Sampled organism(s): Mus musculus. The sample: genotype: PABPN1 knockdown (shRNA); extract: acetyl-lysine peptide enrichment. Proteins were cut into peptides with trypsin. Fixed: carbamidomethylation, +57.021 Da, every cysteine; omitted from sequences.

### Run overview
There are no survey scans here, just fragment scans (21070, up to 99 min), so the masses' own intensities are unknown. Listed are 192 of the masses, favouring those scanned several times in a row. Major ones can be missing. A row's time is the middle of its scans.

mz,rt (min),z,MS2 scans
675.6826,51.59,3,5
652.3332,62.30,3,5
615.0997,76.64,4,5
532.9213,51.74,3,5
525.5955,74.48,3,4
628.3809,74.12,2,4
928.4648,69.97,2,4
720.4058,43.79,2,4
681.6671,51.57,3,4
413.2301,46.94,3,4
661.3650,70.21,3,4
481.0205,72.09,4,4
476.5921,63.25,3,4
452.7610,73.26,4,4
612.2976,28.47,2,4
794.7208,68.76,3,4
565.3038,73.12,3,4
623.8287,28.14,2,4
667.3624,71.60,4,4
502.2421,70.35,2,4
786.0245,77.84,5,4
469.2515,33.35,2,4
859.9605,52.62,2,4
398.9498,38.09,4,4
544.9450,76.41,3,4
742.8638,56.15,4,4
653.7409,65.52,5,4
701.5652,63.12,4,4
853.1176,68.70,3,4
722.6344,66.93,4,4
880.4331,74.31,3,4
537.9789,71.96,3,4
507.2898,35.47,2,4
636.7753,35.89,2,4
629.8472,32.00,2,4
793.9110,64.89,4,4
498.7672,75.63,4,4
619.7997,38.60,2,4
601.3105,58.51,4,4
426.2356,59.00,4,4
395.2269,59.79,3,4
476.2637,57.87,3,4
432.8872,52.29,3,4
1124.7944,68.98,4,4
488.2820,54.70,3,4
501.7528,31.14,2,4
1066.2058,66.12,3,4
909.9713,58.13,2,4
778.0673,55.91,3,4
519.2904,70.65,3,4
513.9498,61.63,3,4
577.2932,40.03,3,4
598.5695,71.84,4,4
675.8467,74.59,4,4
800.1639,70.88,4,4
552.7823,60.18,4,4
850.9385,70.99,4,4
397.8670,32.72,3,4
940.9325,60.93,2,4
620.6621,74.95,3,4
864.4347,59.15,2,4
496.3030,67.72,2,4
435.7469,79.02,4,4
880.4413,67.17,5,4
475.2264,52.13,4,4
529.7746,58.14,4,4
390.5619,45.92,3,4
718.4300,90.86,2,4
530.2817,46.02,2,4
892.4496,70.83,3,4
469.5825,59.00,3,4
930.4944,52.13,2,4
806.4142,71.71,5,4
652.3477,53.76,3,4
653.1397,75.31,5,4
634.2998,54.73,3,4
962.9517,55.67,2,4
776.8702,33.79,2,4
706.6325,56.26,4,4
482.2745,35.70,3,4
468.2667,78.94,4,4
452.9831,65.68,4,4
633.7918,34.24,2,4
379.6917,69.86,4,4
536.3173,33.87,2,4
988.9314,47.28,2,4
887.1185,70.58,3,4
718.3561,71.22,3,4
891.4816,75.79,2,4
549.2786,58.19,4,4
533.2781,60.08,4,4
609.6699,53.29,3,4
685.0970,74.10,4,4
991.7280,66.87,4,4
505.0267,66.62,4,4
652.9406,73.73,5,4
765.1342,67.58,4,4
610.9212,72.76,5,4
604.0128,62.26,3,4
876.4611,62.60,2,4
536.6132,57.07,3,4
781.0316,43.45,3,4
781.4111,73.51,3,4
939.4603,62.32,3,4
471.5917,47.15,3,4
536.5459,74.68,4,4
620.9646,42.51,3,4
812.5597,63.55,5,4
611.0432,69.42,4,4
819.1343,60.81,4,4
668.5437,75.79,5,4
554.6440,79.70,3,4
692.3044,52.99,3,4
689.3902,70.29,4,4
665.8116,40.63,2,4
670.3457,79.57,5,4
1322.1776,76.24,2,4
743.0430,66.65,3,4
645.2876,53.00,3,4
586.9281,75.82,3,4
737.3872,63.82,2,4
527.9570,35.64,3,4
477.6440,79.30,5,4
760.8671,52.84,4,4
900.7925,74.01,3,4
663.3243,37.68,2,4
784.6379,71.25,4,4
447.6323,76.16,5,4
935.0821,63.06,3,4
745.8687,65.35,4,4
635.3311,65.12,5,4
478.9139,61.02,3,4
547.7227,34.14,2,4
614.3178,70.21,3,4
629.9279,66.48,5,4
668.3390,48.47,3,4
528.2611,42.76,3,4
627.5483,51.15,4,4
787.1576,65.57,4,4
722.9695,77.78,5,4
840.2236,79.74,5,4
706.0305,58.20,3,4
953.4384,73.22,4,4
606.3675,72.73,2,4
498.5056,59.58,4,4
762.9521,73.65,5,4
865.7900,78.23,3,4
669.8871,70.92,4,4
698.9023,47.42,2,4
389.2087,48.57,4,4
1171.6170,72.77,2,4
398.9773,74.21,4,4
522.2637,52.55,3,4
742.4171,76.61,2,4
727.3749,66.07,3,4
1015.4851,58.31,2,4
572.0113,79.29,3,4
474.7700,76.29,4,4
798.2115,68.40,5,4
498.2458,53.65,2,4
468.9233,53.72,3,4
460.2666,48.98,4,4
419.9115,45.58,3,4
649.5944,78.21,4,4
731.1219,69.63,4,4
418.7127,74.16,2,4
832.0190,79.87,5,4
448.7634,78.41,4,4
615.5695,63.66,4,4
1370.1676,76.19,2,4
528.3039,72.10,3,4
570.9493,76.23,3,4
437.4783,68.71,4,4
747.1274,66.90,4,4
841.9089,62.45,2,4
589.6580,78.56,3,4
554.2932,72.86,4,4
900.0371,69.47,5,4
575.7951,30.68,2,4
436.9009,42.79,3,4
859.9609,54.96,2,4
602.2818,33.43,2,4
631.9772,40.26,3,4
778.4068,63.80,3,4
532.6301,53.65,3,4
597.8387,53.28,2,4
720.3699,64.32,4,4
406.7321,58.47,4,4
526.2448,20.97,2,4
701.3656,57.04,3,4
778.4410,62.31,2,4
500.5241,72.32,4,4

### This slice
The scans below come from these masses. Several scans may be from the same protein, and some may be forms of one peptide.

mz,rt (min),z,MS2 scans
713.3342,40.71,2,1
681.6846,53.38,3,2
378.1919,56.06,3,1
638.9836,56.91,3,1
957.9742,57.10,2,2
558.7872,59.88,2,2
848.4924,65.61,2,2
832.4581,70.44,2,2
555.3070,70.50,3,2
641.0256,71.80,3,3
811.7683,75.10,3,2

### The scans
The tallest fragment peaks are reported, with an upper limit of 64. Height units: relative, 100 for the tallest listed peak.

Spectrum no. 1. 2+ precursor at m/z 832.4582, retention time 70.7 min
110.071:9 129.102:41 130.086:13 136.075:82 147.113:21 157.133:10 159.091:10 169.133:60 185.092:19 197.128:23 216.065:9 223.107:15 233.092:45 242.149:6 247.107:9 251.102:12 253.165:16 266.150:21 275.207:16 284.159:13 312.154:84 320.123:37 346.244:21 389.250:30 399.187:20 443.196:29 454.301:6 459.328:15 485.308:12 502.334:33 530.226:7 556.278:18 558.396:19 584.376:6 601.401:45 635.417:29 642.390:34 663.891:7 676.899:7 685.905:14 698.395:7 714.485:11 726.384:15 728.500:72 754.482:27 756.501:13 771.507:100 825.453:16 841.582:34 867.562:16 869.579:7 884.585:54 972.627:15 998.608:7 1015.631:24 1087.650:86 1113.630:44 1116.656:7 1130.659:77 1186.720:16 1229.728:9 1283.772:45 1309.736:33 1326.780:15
Best candidate: YSSPVDMLGIVLAK[Carbamyl]K - possible, 45%
Annotation: 771.507 = y7; 312.154 = internal PVD; 136.075 = imm. Y; 1130.659 = y10; 169.133 = internal PV-CO; 884.585 = y8; 233.092 = b2-H2O; 601.401 = y5; 1113.630 = y10-NH3; 129.102 = y1-H2O; 320.123 = b3-H2O; 502.334 = y4; 389.250 = y3; 443.196 = internal PVDM; 754.482 = y7-NH3; 1015.631 = y9; 197.128 = internal PV; 266.150 = internal SPV-H2O; 147.113 = y1; 399.187 = internal SPVD; 185.092 = internal SP; 556.278 = internal PVDML; 867.562 = y8-NH3; 223.107 = a2; 1326.780 = y12; 284.159 = internal SPV; 130.086 = y1-NH3; 251.102 = b2; 485.308 = y4-NH3; 714.485 = y6; 1229.728 = y11; 998.608 = y9-NH3; 663.891 = y12 2+; 584.376 = y5-NH3

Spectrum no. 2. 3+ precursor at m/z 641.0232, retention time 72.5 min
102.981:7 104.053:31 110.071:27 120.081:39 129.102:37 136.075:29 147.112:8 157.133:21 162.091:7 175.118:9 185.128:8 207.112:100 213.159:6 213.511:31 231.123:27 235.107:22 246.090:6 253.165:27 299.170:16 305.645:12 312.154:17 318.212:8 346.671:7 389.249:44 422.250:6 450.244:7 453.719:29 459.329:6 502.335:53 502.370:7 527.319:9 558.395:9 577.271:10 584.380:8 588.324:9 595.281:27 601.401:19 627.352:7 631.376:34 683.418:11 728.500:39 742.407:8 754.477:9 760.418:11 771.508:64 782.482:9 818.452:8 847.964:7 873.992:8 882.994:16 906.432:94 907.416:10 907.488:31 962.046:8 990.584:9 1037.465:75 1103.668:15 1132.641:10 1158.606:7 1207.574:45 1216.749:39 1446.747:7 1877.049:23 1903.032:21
Best candidate: TRYSSPVDMLGIVLAK[Carbamyl]K - probable, 90%
Annotation: 906.432 = b8; 1037.465 = b9; 771.508 = y7; 502.335 = y4; 1207.574 = b11; 389.249 = y3; 129.102 = y1-H2O; 104.053 = imm. M; 136.075 = imm. Y; 453.719 = b8 2+; 595.281 = b5; 157.133 = internal LA-CO; 601.401 = y5; 312.154 = internal PVD; 577.271 = b5-H2O; 754.477 = y7-NH3; 584.380 = y5-NH3; 147.112 = y1; 185.128 = internal LA; 742.407 = y14-NH3 2+; 318.212 = y2; 346.671 = b6 2+; 213.159 = internal IV

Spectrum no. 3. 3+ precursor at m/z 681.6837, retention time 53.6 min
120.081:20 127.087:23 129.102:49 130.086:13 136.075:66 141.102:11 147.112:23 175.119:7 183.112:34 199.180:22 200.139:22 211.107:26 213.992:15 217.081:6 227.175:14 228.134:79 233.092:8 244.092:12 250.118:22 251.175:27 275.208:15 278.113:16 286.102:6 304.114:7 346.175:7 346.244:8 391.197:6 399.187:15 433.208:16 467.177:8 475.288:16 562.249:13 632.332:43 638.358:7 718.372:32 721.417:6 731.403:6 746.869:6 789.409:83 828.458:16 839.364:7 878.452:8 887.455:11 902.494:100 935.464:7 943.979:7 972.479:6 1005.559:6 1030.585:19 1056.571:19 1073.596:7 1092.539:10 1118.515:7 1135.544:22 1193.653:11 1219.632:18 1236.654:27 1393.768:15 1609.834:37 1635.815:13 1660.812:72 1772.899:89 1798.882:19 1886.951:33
Best candidate: unassigned

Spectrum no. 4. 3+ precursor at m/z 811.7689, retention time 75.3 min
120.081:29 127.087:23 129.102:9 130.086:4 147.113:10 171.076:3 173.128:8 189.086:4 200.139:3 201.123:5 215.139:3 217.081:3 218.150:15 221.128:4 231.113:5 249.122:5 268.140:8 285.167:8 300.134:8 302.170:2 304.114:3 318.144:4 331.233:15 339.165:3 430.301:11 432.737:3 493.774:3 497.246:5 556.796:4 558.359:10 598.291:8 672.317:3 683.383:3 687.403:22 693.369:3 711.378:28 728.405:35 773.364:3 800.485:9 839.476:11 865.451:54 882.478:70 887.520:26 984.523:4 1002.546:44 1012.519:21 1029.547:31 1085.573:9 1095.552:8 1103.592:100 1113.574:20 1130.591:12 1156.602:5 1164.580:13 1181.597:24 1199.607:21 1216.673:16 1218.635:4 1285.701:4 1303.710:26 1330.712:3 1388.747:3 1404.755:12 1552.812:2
Best candidate: QRPDTLK[Carbamyl]FTSITDSLEQVLAK - probable, 90%
Annotation: 1103.592 = y10; 882.478 = b7; 865.451 = b7-NH3; 1002.546 = y9; 1029.547 = b8; 120.081 = imm. F; 711.378 = b6; 887.520 = y8; 1303.710 = y12; 687.403 = y6; 1199.607 = b10-H2O; 1012.519 = b8-NH3; 1113.574 = b9-NH3; 1216.673 = y11; 218.150 = y2; 331.233 = y3; 1404.755 = y13; 1130.591 = b9; 430.301 = y4; 558.359 = y5; 147.113 = y1; 800.485 = y7; 1085.573 = y10-H2O; 129.102 = y1-H2O; 285.167 = b2; 268.140 = b2-NH3; 598.291 = b5; 497.246 = b4; 201.123 = y2-NH3; 249.122 = internal FT; 231.113 = internal FT-H2O; 130.086 = y1-NH3; 556.796 = b9-H2O 2+; 1285.701 = y12-H2O; 221.128 = internal FT-CO; 189.086 = internal TS; 1330.712 = b11; 693.369 = b6-H2O; 432.737 = b7-H2O 2+; 171.076 = internal TS-H2O; 683.383 = a6; 304.114 = internal TDS; 200.139 = y2-H2O; 215.139 = internal TL; 217.081 = internal DT; 302.170 = internal TSI

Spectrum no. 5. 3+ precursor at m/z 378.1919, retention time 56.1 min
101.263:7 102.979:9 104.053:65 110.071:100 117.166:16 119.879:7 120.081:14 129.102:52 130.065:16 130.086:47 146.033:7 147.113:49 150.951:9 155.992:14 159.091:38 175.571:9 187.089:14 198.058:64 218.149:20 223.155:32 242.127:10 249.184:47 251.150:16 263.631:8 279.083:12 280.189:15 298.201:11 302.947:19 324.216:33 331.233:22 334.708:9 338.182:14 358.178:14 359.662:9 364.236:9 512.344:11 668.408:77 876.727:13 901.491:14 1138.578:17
Best candidate: M[Oxidation]MWSLHIAK - possible, 55%; MM[Oxidation]WSLHIAK - possible, 40%
Too few site-determining ions to place the modification firmly.
Annotation for the leading candidate: 110.071 = imm. H; 668.408 = y6; 104.053 = imm. M; 129.102 = y1-H2O; 147.113 = y1; 130.086 = y1-NH3; 159.091 = imm. W; 223.155 = internal LH-CO; 331.233 = y3; 218.149 = y2; 251.150 = internal LH; 338.182 = internal SLH; 279.083 = b2; 364.236 = internal LHI; 334.708 = y6 2+

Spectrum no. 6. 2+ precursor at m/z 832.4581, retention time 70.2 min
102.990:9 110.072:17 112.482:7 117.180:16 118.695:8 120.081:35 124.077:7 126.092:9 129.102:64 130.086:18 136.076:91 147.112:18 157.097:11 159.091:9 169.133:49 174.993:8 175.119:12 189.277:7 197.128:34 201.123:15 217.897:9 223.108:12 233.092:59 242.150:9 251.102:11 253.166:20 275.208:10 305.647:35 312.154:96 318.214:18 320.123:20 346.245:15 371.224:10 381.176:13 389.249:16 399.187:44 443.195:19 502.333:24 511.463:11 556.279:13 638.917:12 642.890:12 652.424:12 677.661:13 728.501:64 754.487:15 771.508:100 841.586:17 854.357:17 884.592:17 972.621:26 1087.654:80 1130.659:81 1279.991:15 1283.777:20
Against scan 2, the neutral mass is about 257.15 Da lighter. Shared peaks include that scan's y1, y2, y3, y4 and y7.
Best candidate: YSSPVDMLGIVLAK[Carbamyl]K - probable, 85%
Annotation: 771.508 = y7; 312.154 = internal PVD; 136.076 = imm. Y; 1130.659 = y10; 129.102 = y1-H2O; 233.092 = b2-H2O; 399.187 = internal SPVD; 502.333 = y4; 320.123 = b3-H2O; 443.195 = internal PVDM; 147.112 = y1; 130.086 = y1-NH3; 318.214 = y2; 884.592 = y8; 389.249 = y3; 754.487 = y7-NH3; 556.279 = internal PVDML; 223.108 = a2; 251.102 = b2

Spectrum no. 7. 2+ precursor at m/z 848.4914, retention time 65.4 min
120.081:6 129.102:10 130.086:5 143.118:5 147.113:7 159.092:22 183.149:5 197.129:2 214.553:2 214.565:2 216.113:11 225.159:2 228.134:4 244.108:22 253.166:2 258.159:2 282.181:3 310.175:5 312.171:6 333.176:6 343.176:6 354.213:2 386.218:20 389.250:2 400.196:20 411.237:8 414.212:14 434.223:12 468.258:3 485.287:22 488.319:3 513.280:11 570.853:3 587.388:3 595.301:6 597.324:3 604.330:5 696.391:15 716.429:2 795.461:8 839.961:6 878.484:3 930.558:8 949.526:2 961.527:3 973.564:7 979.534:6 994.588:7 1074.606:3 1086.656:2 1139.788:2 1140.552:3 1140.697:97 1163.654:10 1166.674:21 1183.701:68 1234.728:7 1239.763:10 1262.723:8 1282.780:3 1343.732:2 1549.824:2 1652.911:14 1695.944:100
Best candidate: GIGWVPIGSLEVVK[Carbamyl]AK - probable, 90%
Annotation: 1183.701 = y11; 159.092 = imm. W; 485.287 = a5; 1166.674 = y11-NH3; 386.218 = a4; 414.212 = b4; 513.280 = b5; 129.102 = y1-H2O; 147.113 = y1; 973.564 = y9; 343.176 = internal GWV; 130.086 = y1-NH3; 143.118 = a2; 228.134 = b3; 1282.780 = y12; 488.319 = y4; 597.324 = internal PIGSLE; 587.388 = y5; 389.250 = y3; 1086.656 = y10; 716.429 = y6

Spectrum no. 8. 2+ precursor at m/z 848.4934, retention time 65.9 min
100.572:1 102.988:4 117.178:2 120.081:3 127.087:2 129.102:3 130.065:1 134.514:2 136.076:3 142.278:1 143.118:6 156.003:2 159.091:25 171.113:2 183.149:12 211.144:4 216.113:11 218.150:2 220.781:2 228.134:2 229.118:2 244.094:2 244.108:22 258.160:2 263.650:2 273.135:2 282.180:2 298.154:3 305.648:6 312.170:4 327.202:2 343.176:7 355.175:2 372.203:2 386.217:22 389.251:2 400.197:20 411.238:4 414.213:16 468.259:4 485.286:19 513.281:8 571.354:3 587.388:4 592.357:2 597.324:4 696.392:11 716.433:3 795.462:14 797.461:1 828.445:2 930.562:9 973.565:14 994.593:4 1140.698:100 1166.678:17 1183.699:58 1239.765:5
Same precursor as scan 7. Shared peaks include that scan's b3, b4, b5, y3, y5, y6, y9 and y11.
Best candidate: GIGWVPIGSLEVVK[Carbamyl]AK - probable, 90%
Annotation: 1183.699 = y11; 159.091 = imm. W; 386.217 = a4; 485.286 = a5; 1166.678 = y11-NH3; 414.213 = b4; 973.565 = y9; 513.281 = b5; 343.176 = internal GWV; 143.118 = a2; 597.324 = internal PIGSLE; 587.388 = y5; 129.102 = y1-H2O; 716.433 = y6; 171.113 = b2; 592.357 = y11 2+; 228.134 = b3; 389.251 = y3; 218.150 = y2

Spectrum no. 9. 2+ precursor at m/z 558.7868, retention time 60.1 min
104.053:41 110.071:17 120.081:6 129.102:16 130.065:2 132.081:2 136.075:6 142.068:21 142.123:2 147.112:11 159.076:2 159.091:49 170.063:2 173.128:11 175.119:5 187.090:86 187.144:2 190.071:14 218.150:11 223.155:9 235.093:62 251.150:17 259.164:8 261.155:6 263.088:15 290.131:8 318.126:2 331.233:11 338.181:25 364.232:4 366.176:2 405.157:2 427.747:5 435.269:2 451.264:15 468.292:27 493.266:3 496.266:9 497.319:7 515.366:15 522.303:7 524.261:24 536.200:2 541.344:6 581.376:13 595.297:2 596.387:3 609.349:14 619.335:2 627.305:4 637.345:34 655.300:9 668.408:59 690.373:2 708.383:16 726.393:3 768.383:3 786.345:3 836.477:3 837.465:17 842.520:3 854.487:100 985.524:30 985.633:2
Best candidate: MMWSLHIAK - confident, 99%
Annotation: 854.487 = y7; 235.093 = a2; 668.408 = y6; 159.091 = imm. W; 104.053 = imm. M; 985.524 = y8; 468.292 = y4; 338.181 = internal SLH; 524.261 = internal WSLH; 110.071 = imm. H; 251.150 = internal LH; 837.465 = y7-NH3; 129.102 = y1-H2O; 451.264 = y4-NH3; 263.088 = b2; 581.376 = y5; 147.112 = y1; 218.150 = y2; 331.233 = y3; 223.155 = internal LH-CO; 290.131 = internal MW-CO; 427.747 = y7 2+; 364.232 = internal LHI; 836.477 = y7-H2O; 786.345 = b6; 493.266 = y8 2+; 318.126 = internal MW; 536.200 = b4; 435.269 = internal LHIA; 405.157 = internal MWS

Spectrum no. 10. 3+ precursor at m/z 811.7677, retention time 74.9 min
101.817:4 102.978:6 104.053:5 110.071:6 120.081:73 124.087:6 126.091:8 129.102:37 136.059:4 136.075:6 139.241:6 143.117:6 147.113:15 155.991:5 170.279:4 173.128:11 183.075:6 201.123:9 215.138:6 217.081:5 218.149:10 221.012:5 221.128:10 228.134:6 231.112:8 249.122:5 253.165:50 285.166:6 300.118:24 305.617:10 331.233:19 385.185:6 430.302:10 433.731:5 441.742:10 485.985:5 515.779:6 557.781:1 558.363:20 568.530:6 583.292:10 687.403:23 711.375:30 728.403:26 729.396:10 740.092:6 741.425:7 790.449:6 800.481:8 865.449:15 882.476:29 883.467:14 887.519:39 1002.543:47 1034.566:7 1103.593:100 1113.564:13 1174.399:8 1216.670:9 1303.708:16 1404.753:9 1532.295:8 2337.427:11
Best candidate: QRPDTLK[Acetyl]FTSITDSLEQVLAK isolated at M+1 - confident, 98%
Annotation: 1103.593 = y10; 120.081 = imm. F; 1002.543 = y9; 887.519 = y8; 129.102 = y1-H2O; 711.375 = b6; 687.403 = y6; 558.363 = y5; 331.233 = y3; 1303.708 = y12; 147.113 = y1; 430.302 = y4; 218.149 = y2; 221.128 = internal FT-CO; 1216.670 = y11; 201.123 = y2-NH3; 1404.753 = y13; 800.481 = y7; 126.091 = imm. K(ac)-NH3; 231.112 = internal FT-H2O; 143.117 = imm. K(ac); 228.134 = internal QV; 285.166 = b2; 215.138 = internal TL; 217.081 = internal DT; 249.122 = internal FT

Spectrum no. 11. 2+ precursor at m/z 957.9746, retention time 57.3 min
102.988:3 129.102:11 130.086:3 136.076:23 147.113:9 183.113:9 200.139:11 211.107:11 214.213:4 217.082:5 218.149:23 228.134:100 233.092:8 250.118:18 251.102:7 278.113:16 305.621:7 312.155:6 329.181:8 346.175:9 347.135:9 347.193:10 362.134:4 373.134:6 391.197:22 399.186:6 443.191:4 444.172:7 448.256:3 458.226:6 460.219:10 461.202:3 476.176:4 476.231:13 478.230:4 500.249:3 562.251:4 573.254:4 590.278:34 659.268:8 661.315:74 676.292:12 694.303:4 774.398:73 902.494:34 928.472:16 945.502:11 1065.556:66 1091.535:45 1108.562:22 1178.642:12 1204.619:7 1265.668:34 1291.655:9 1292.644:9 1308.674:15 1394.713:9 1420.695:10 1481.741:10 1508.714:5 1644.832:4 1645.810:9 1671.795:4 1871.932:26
Best candidate: INYSESLYK[Carbamyl]LANEEAK - probable, 90%
Annotation: 228.134 = b2; 661.315 = y6; 774.398 = y7; 1091.535 = y9-NH3; 590.278 = y5; 218.149 = y2; 136.076 = imm. Y; 391.197 = b3; 1108.562 = y9; 250.118 = internal NY-CO; 278.113 = internal NY; 928.472 = y8-NH3; 1308.674 = y11; 476.231 = y4; 676.292 = b6-H2O; 129.102 = y1-H2O; 200.139 = a2; 211.107 = b2-NH3; 945.502 = y8; 347.193 = y3; 1420.695 = y12-NH3; 460.219 = b4-H2O; 147.113 = y1; 1291.655 = y11-NH3; 233.092 = internal YS-H2O; 329.181 = y3-H2O; 251.102 = internal YS; 1204.619 = y10-NH3; 444.172 = internal ANEE; 373.134 = internal NEE; 458.226 = y4-H2O; 217.082 = internal SE; 694.303 = b6; 573.254 = y5-NH3; 478.230 = b4; 448.256 = internal LYK[Carbamyl]; 461.202 = b4-NH3; 130.086 = y1-NH3

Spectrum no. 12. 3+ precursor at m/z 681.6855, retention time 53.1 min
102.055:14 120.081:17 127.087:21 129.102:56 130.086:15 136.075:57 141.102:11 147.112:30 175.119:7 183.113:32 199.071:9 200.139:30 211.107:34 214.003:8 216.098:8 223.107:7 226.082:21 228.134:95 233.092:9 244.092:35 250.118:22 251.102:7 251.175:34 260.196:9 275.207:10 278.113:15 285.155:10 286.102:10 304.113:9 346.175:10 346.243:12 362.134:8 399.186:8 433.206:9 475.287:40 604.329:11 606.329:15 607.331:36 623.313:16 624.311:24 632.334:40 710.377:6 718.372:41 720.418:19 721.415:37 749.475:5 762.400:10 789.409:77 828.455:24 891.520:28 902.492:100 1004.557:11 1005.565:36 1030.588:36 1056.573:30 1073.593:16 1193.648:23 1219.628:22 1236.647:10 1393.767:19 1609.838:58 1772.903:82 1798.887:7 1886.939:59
Best candidate: INYSESLYK[Acetyl]LANEEAKK isolated at M+1 - probable, 95%
Annotation: 902.492 = y8; 228.134 = b2; 789.409 = y7; 136.075 = imm. Y; 129.102 = y1-H2O; 718.372 = y6; 475.287 = y4; 211.107 = b2-NH3; 200.139 = a2; 147.112 = y1; 130.086 = y1-NH3; 102.055 = imm. E; 346.243 = y3; 604.329 = y5; 286.102 = internal SES-H2O; 275.207 = y2; 304.113 = internal SES

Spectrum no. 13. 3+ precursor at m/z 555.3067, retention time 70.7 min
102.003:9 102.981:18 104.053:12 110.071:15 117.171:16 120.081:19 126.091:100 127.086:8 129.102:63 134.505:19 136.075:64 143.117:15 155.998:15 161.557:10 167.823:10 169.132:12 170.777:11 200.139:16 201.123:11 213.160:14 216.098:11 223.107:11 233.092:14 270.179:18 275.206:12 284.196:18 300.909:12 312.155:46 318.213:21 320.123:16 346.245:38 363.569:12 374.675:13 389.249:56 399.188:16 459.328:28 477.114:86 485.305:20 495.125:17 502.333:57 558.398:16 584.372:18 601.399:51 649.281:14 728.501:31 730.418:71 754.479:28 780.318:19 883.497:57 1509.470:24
Best candidate: YSSPVDMLGIVLAK[Carbamyl]K - possible, 40%
Annotation: 136.075 = imm. Y; 129.102 = y1-H2O; 502.333 = y4; 389.249 = y3; 601.399 = y5; 312.155 = internal PVD; 754.479 = y7-NH3; 318.213 = y2; 485.305 = y4-NH3; 780.318 = b7; 284.196 = internal LGI; 270.179 = internal GIV; 584.372 = y5-NH3; 399.188 = internal SPVD; 320.123 = b3-H2O; 233.092 = b2-H2O; 649.281 = b6; 104.053 = imm. M; 223.107 = a2

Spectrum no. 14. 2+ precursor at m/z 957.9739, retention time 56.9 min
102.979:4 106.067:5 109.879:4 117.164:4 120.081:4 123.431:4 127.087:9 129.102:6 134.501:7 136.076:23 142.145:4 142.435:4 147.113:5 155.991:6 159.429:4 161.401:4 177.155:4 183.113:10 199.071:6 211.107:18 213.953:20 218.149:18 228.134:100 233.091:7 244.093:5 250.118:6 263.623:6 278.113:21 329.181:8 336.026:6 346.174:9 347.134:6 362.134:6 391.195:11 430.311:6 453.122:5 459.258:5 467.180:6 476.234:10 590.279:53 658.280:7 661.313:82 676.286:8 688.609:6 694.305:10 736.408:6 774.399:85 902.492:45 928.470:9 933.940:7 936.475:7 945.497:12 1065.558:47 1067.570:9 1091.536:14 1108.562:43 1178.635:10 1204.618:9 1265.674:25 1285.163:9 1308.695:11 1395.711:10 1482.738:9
The same precursor as scan 11 and at about the same time. Shared peaks include that scan's y1, y2, y4, y5, y6, y7, y8 and y9.
Best candidate: INYSESLYK[Carbamyl]LANEEAK - probable, 90%
Annotation: 228.134 = b2; 774.399 = y7; 661.313 = y6; 590.279 = y5; 1108.562 = y9; 136.076 = imm. Y; 278.113 = internal NY; 218.149 = y2; 211.107 = b2-NH3; 1091.536 = y9-NH3; 945.497 = y8; 391.195 = b3; 476.234 = y4; 694.305 = b6; 928.470 = y8-NH3; 1204.618 = y10-NH3; 329.181 = y3-H2O; 676.286 = b6-H2O; 129.102 = y1-H2O; 250.118 = internal NY-CO; 467.180 = internal YSES; 244.093 = internal NE; 147.113 = y1

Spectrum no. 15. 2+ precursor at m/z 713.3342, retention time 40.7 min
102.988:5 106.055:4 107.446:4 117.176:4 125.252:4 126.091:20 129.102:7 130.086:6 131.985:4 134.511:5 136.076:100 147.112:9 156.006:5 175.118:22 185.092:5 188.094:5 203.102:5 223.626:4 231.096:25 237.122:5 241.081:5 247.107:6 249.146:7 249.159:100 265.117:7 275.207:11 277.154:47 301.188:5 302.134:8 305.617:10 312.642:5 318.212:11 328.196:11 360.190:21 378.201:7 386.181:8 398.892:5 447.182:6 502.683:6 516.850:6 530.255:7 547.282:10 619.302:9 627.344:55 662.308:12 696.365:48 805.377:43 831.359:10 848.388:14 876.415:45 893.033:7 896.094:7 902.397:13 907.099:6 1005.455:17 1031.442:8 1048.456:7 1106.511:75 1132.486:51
Best candidate: LYTEAWDNDK[Carbamyl]K - probable, 90%
Annotation: 249.159 = a2; 136.076 = imm. Y; 1132.486 = y9-NH3; 277.154 = b2; 231.096 = internal TE; 360.190 = b3-H2O; 848.388 = y6; 902.397 = y7-NH3; 662.308 = y5; 318.212 = y2; 831.359 = y6-NH3; 547.282 = y4; 147.112 = y1; 302.134 = internal TEA; 1031.442 = y8-NH3; 1048.456 = y8; 265.117 = internal YT; 129.102 = y1-H2O; 378.201 = b3; 530.255 = y4-NH3; 247.107 = internal YT-H2O; 130.086 = y1-NH3; 203.102 = internal TE-CO; 301.188 = y2-NH3; 237.122 = internal YT-CO

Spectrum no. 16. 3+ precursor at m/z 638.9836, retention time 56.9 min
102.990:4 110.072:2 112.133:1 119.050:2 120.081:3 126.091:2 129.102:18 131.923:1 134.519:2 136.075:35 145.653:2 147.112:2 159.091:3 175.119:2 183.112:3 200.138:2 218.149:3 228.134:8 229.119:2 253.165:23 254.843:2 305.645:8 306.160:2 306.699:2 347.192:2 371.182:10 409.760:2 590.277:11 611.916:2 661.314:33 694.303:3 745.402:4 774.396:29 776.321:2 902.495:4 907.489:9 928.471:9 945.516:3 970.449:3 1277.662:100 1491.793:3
Best candidate: INYSESLYK[Acetyl]LANEEAK isolated at M+1 - confident, 99%
Annotation: 136.075 = imm. Y; 661.314 = y6; 774.396 = y7; 129.102 = y1-H2O; 590.277 = y5; 228.134 = b2; 694.303 = b6; 218.149 = y2; 970.449 = b8; 200.138 = a2; 126.091 = imm. K(ac)-NH3; 347.192 = y3; 147.112 = y1

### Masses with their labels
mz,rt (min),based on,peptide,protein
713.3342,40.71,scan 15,LYTEAWDNDK[Carbamyl]K,Neb
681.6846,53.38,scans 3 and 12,INYSESLYK[Acetyl]LANEEAKK isolated at M+1,Neb
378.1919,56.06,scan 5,M[Oxidation]MWSLHIAK (site uncertain),Neb
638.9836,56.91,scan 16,INYSESLYK[Acetyl]LANEEAK isolated at M+1,Neb
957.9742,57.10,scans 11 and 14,INYSESLYK[Carbamyl]LANEEAK,Neb
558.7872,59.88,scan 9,MMWSLHIAK,Neb
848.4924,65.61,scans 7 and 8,GIGWVPIGSLEVVK[Carbamyl]AK,Neb
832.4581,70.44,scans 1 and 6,YSSPVDMLGIVLAK[Carbamyl]K,Neb
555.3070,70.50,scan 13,YSSPVDMLGIVLAK[Carbamyl]K (only a guess),"Neb, if the peptide is right"
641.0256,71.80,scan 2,TRYSSPVDMLGIVLAK[Carbamyl]K,Neb
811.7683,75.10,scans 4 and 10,QRPDTLK[Acetyl]FTSITDSLEQVLAK isolated at M+1,Neb

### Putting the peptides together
- Scans 2, 4, 5, 6, 7, 8, 9, 10, 11, 12, 14, 15 and 16: 8 peptides of Nebulin (Neb, A0A571BF58). These scans cover residues 3232-3248, 3541-3549, 3565-3581, 3631-3646, 3659-3679 and 3689-3699 of its 7523 residues. Scans 1 and 13 may belong here too.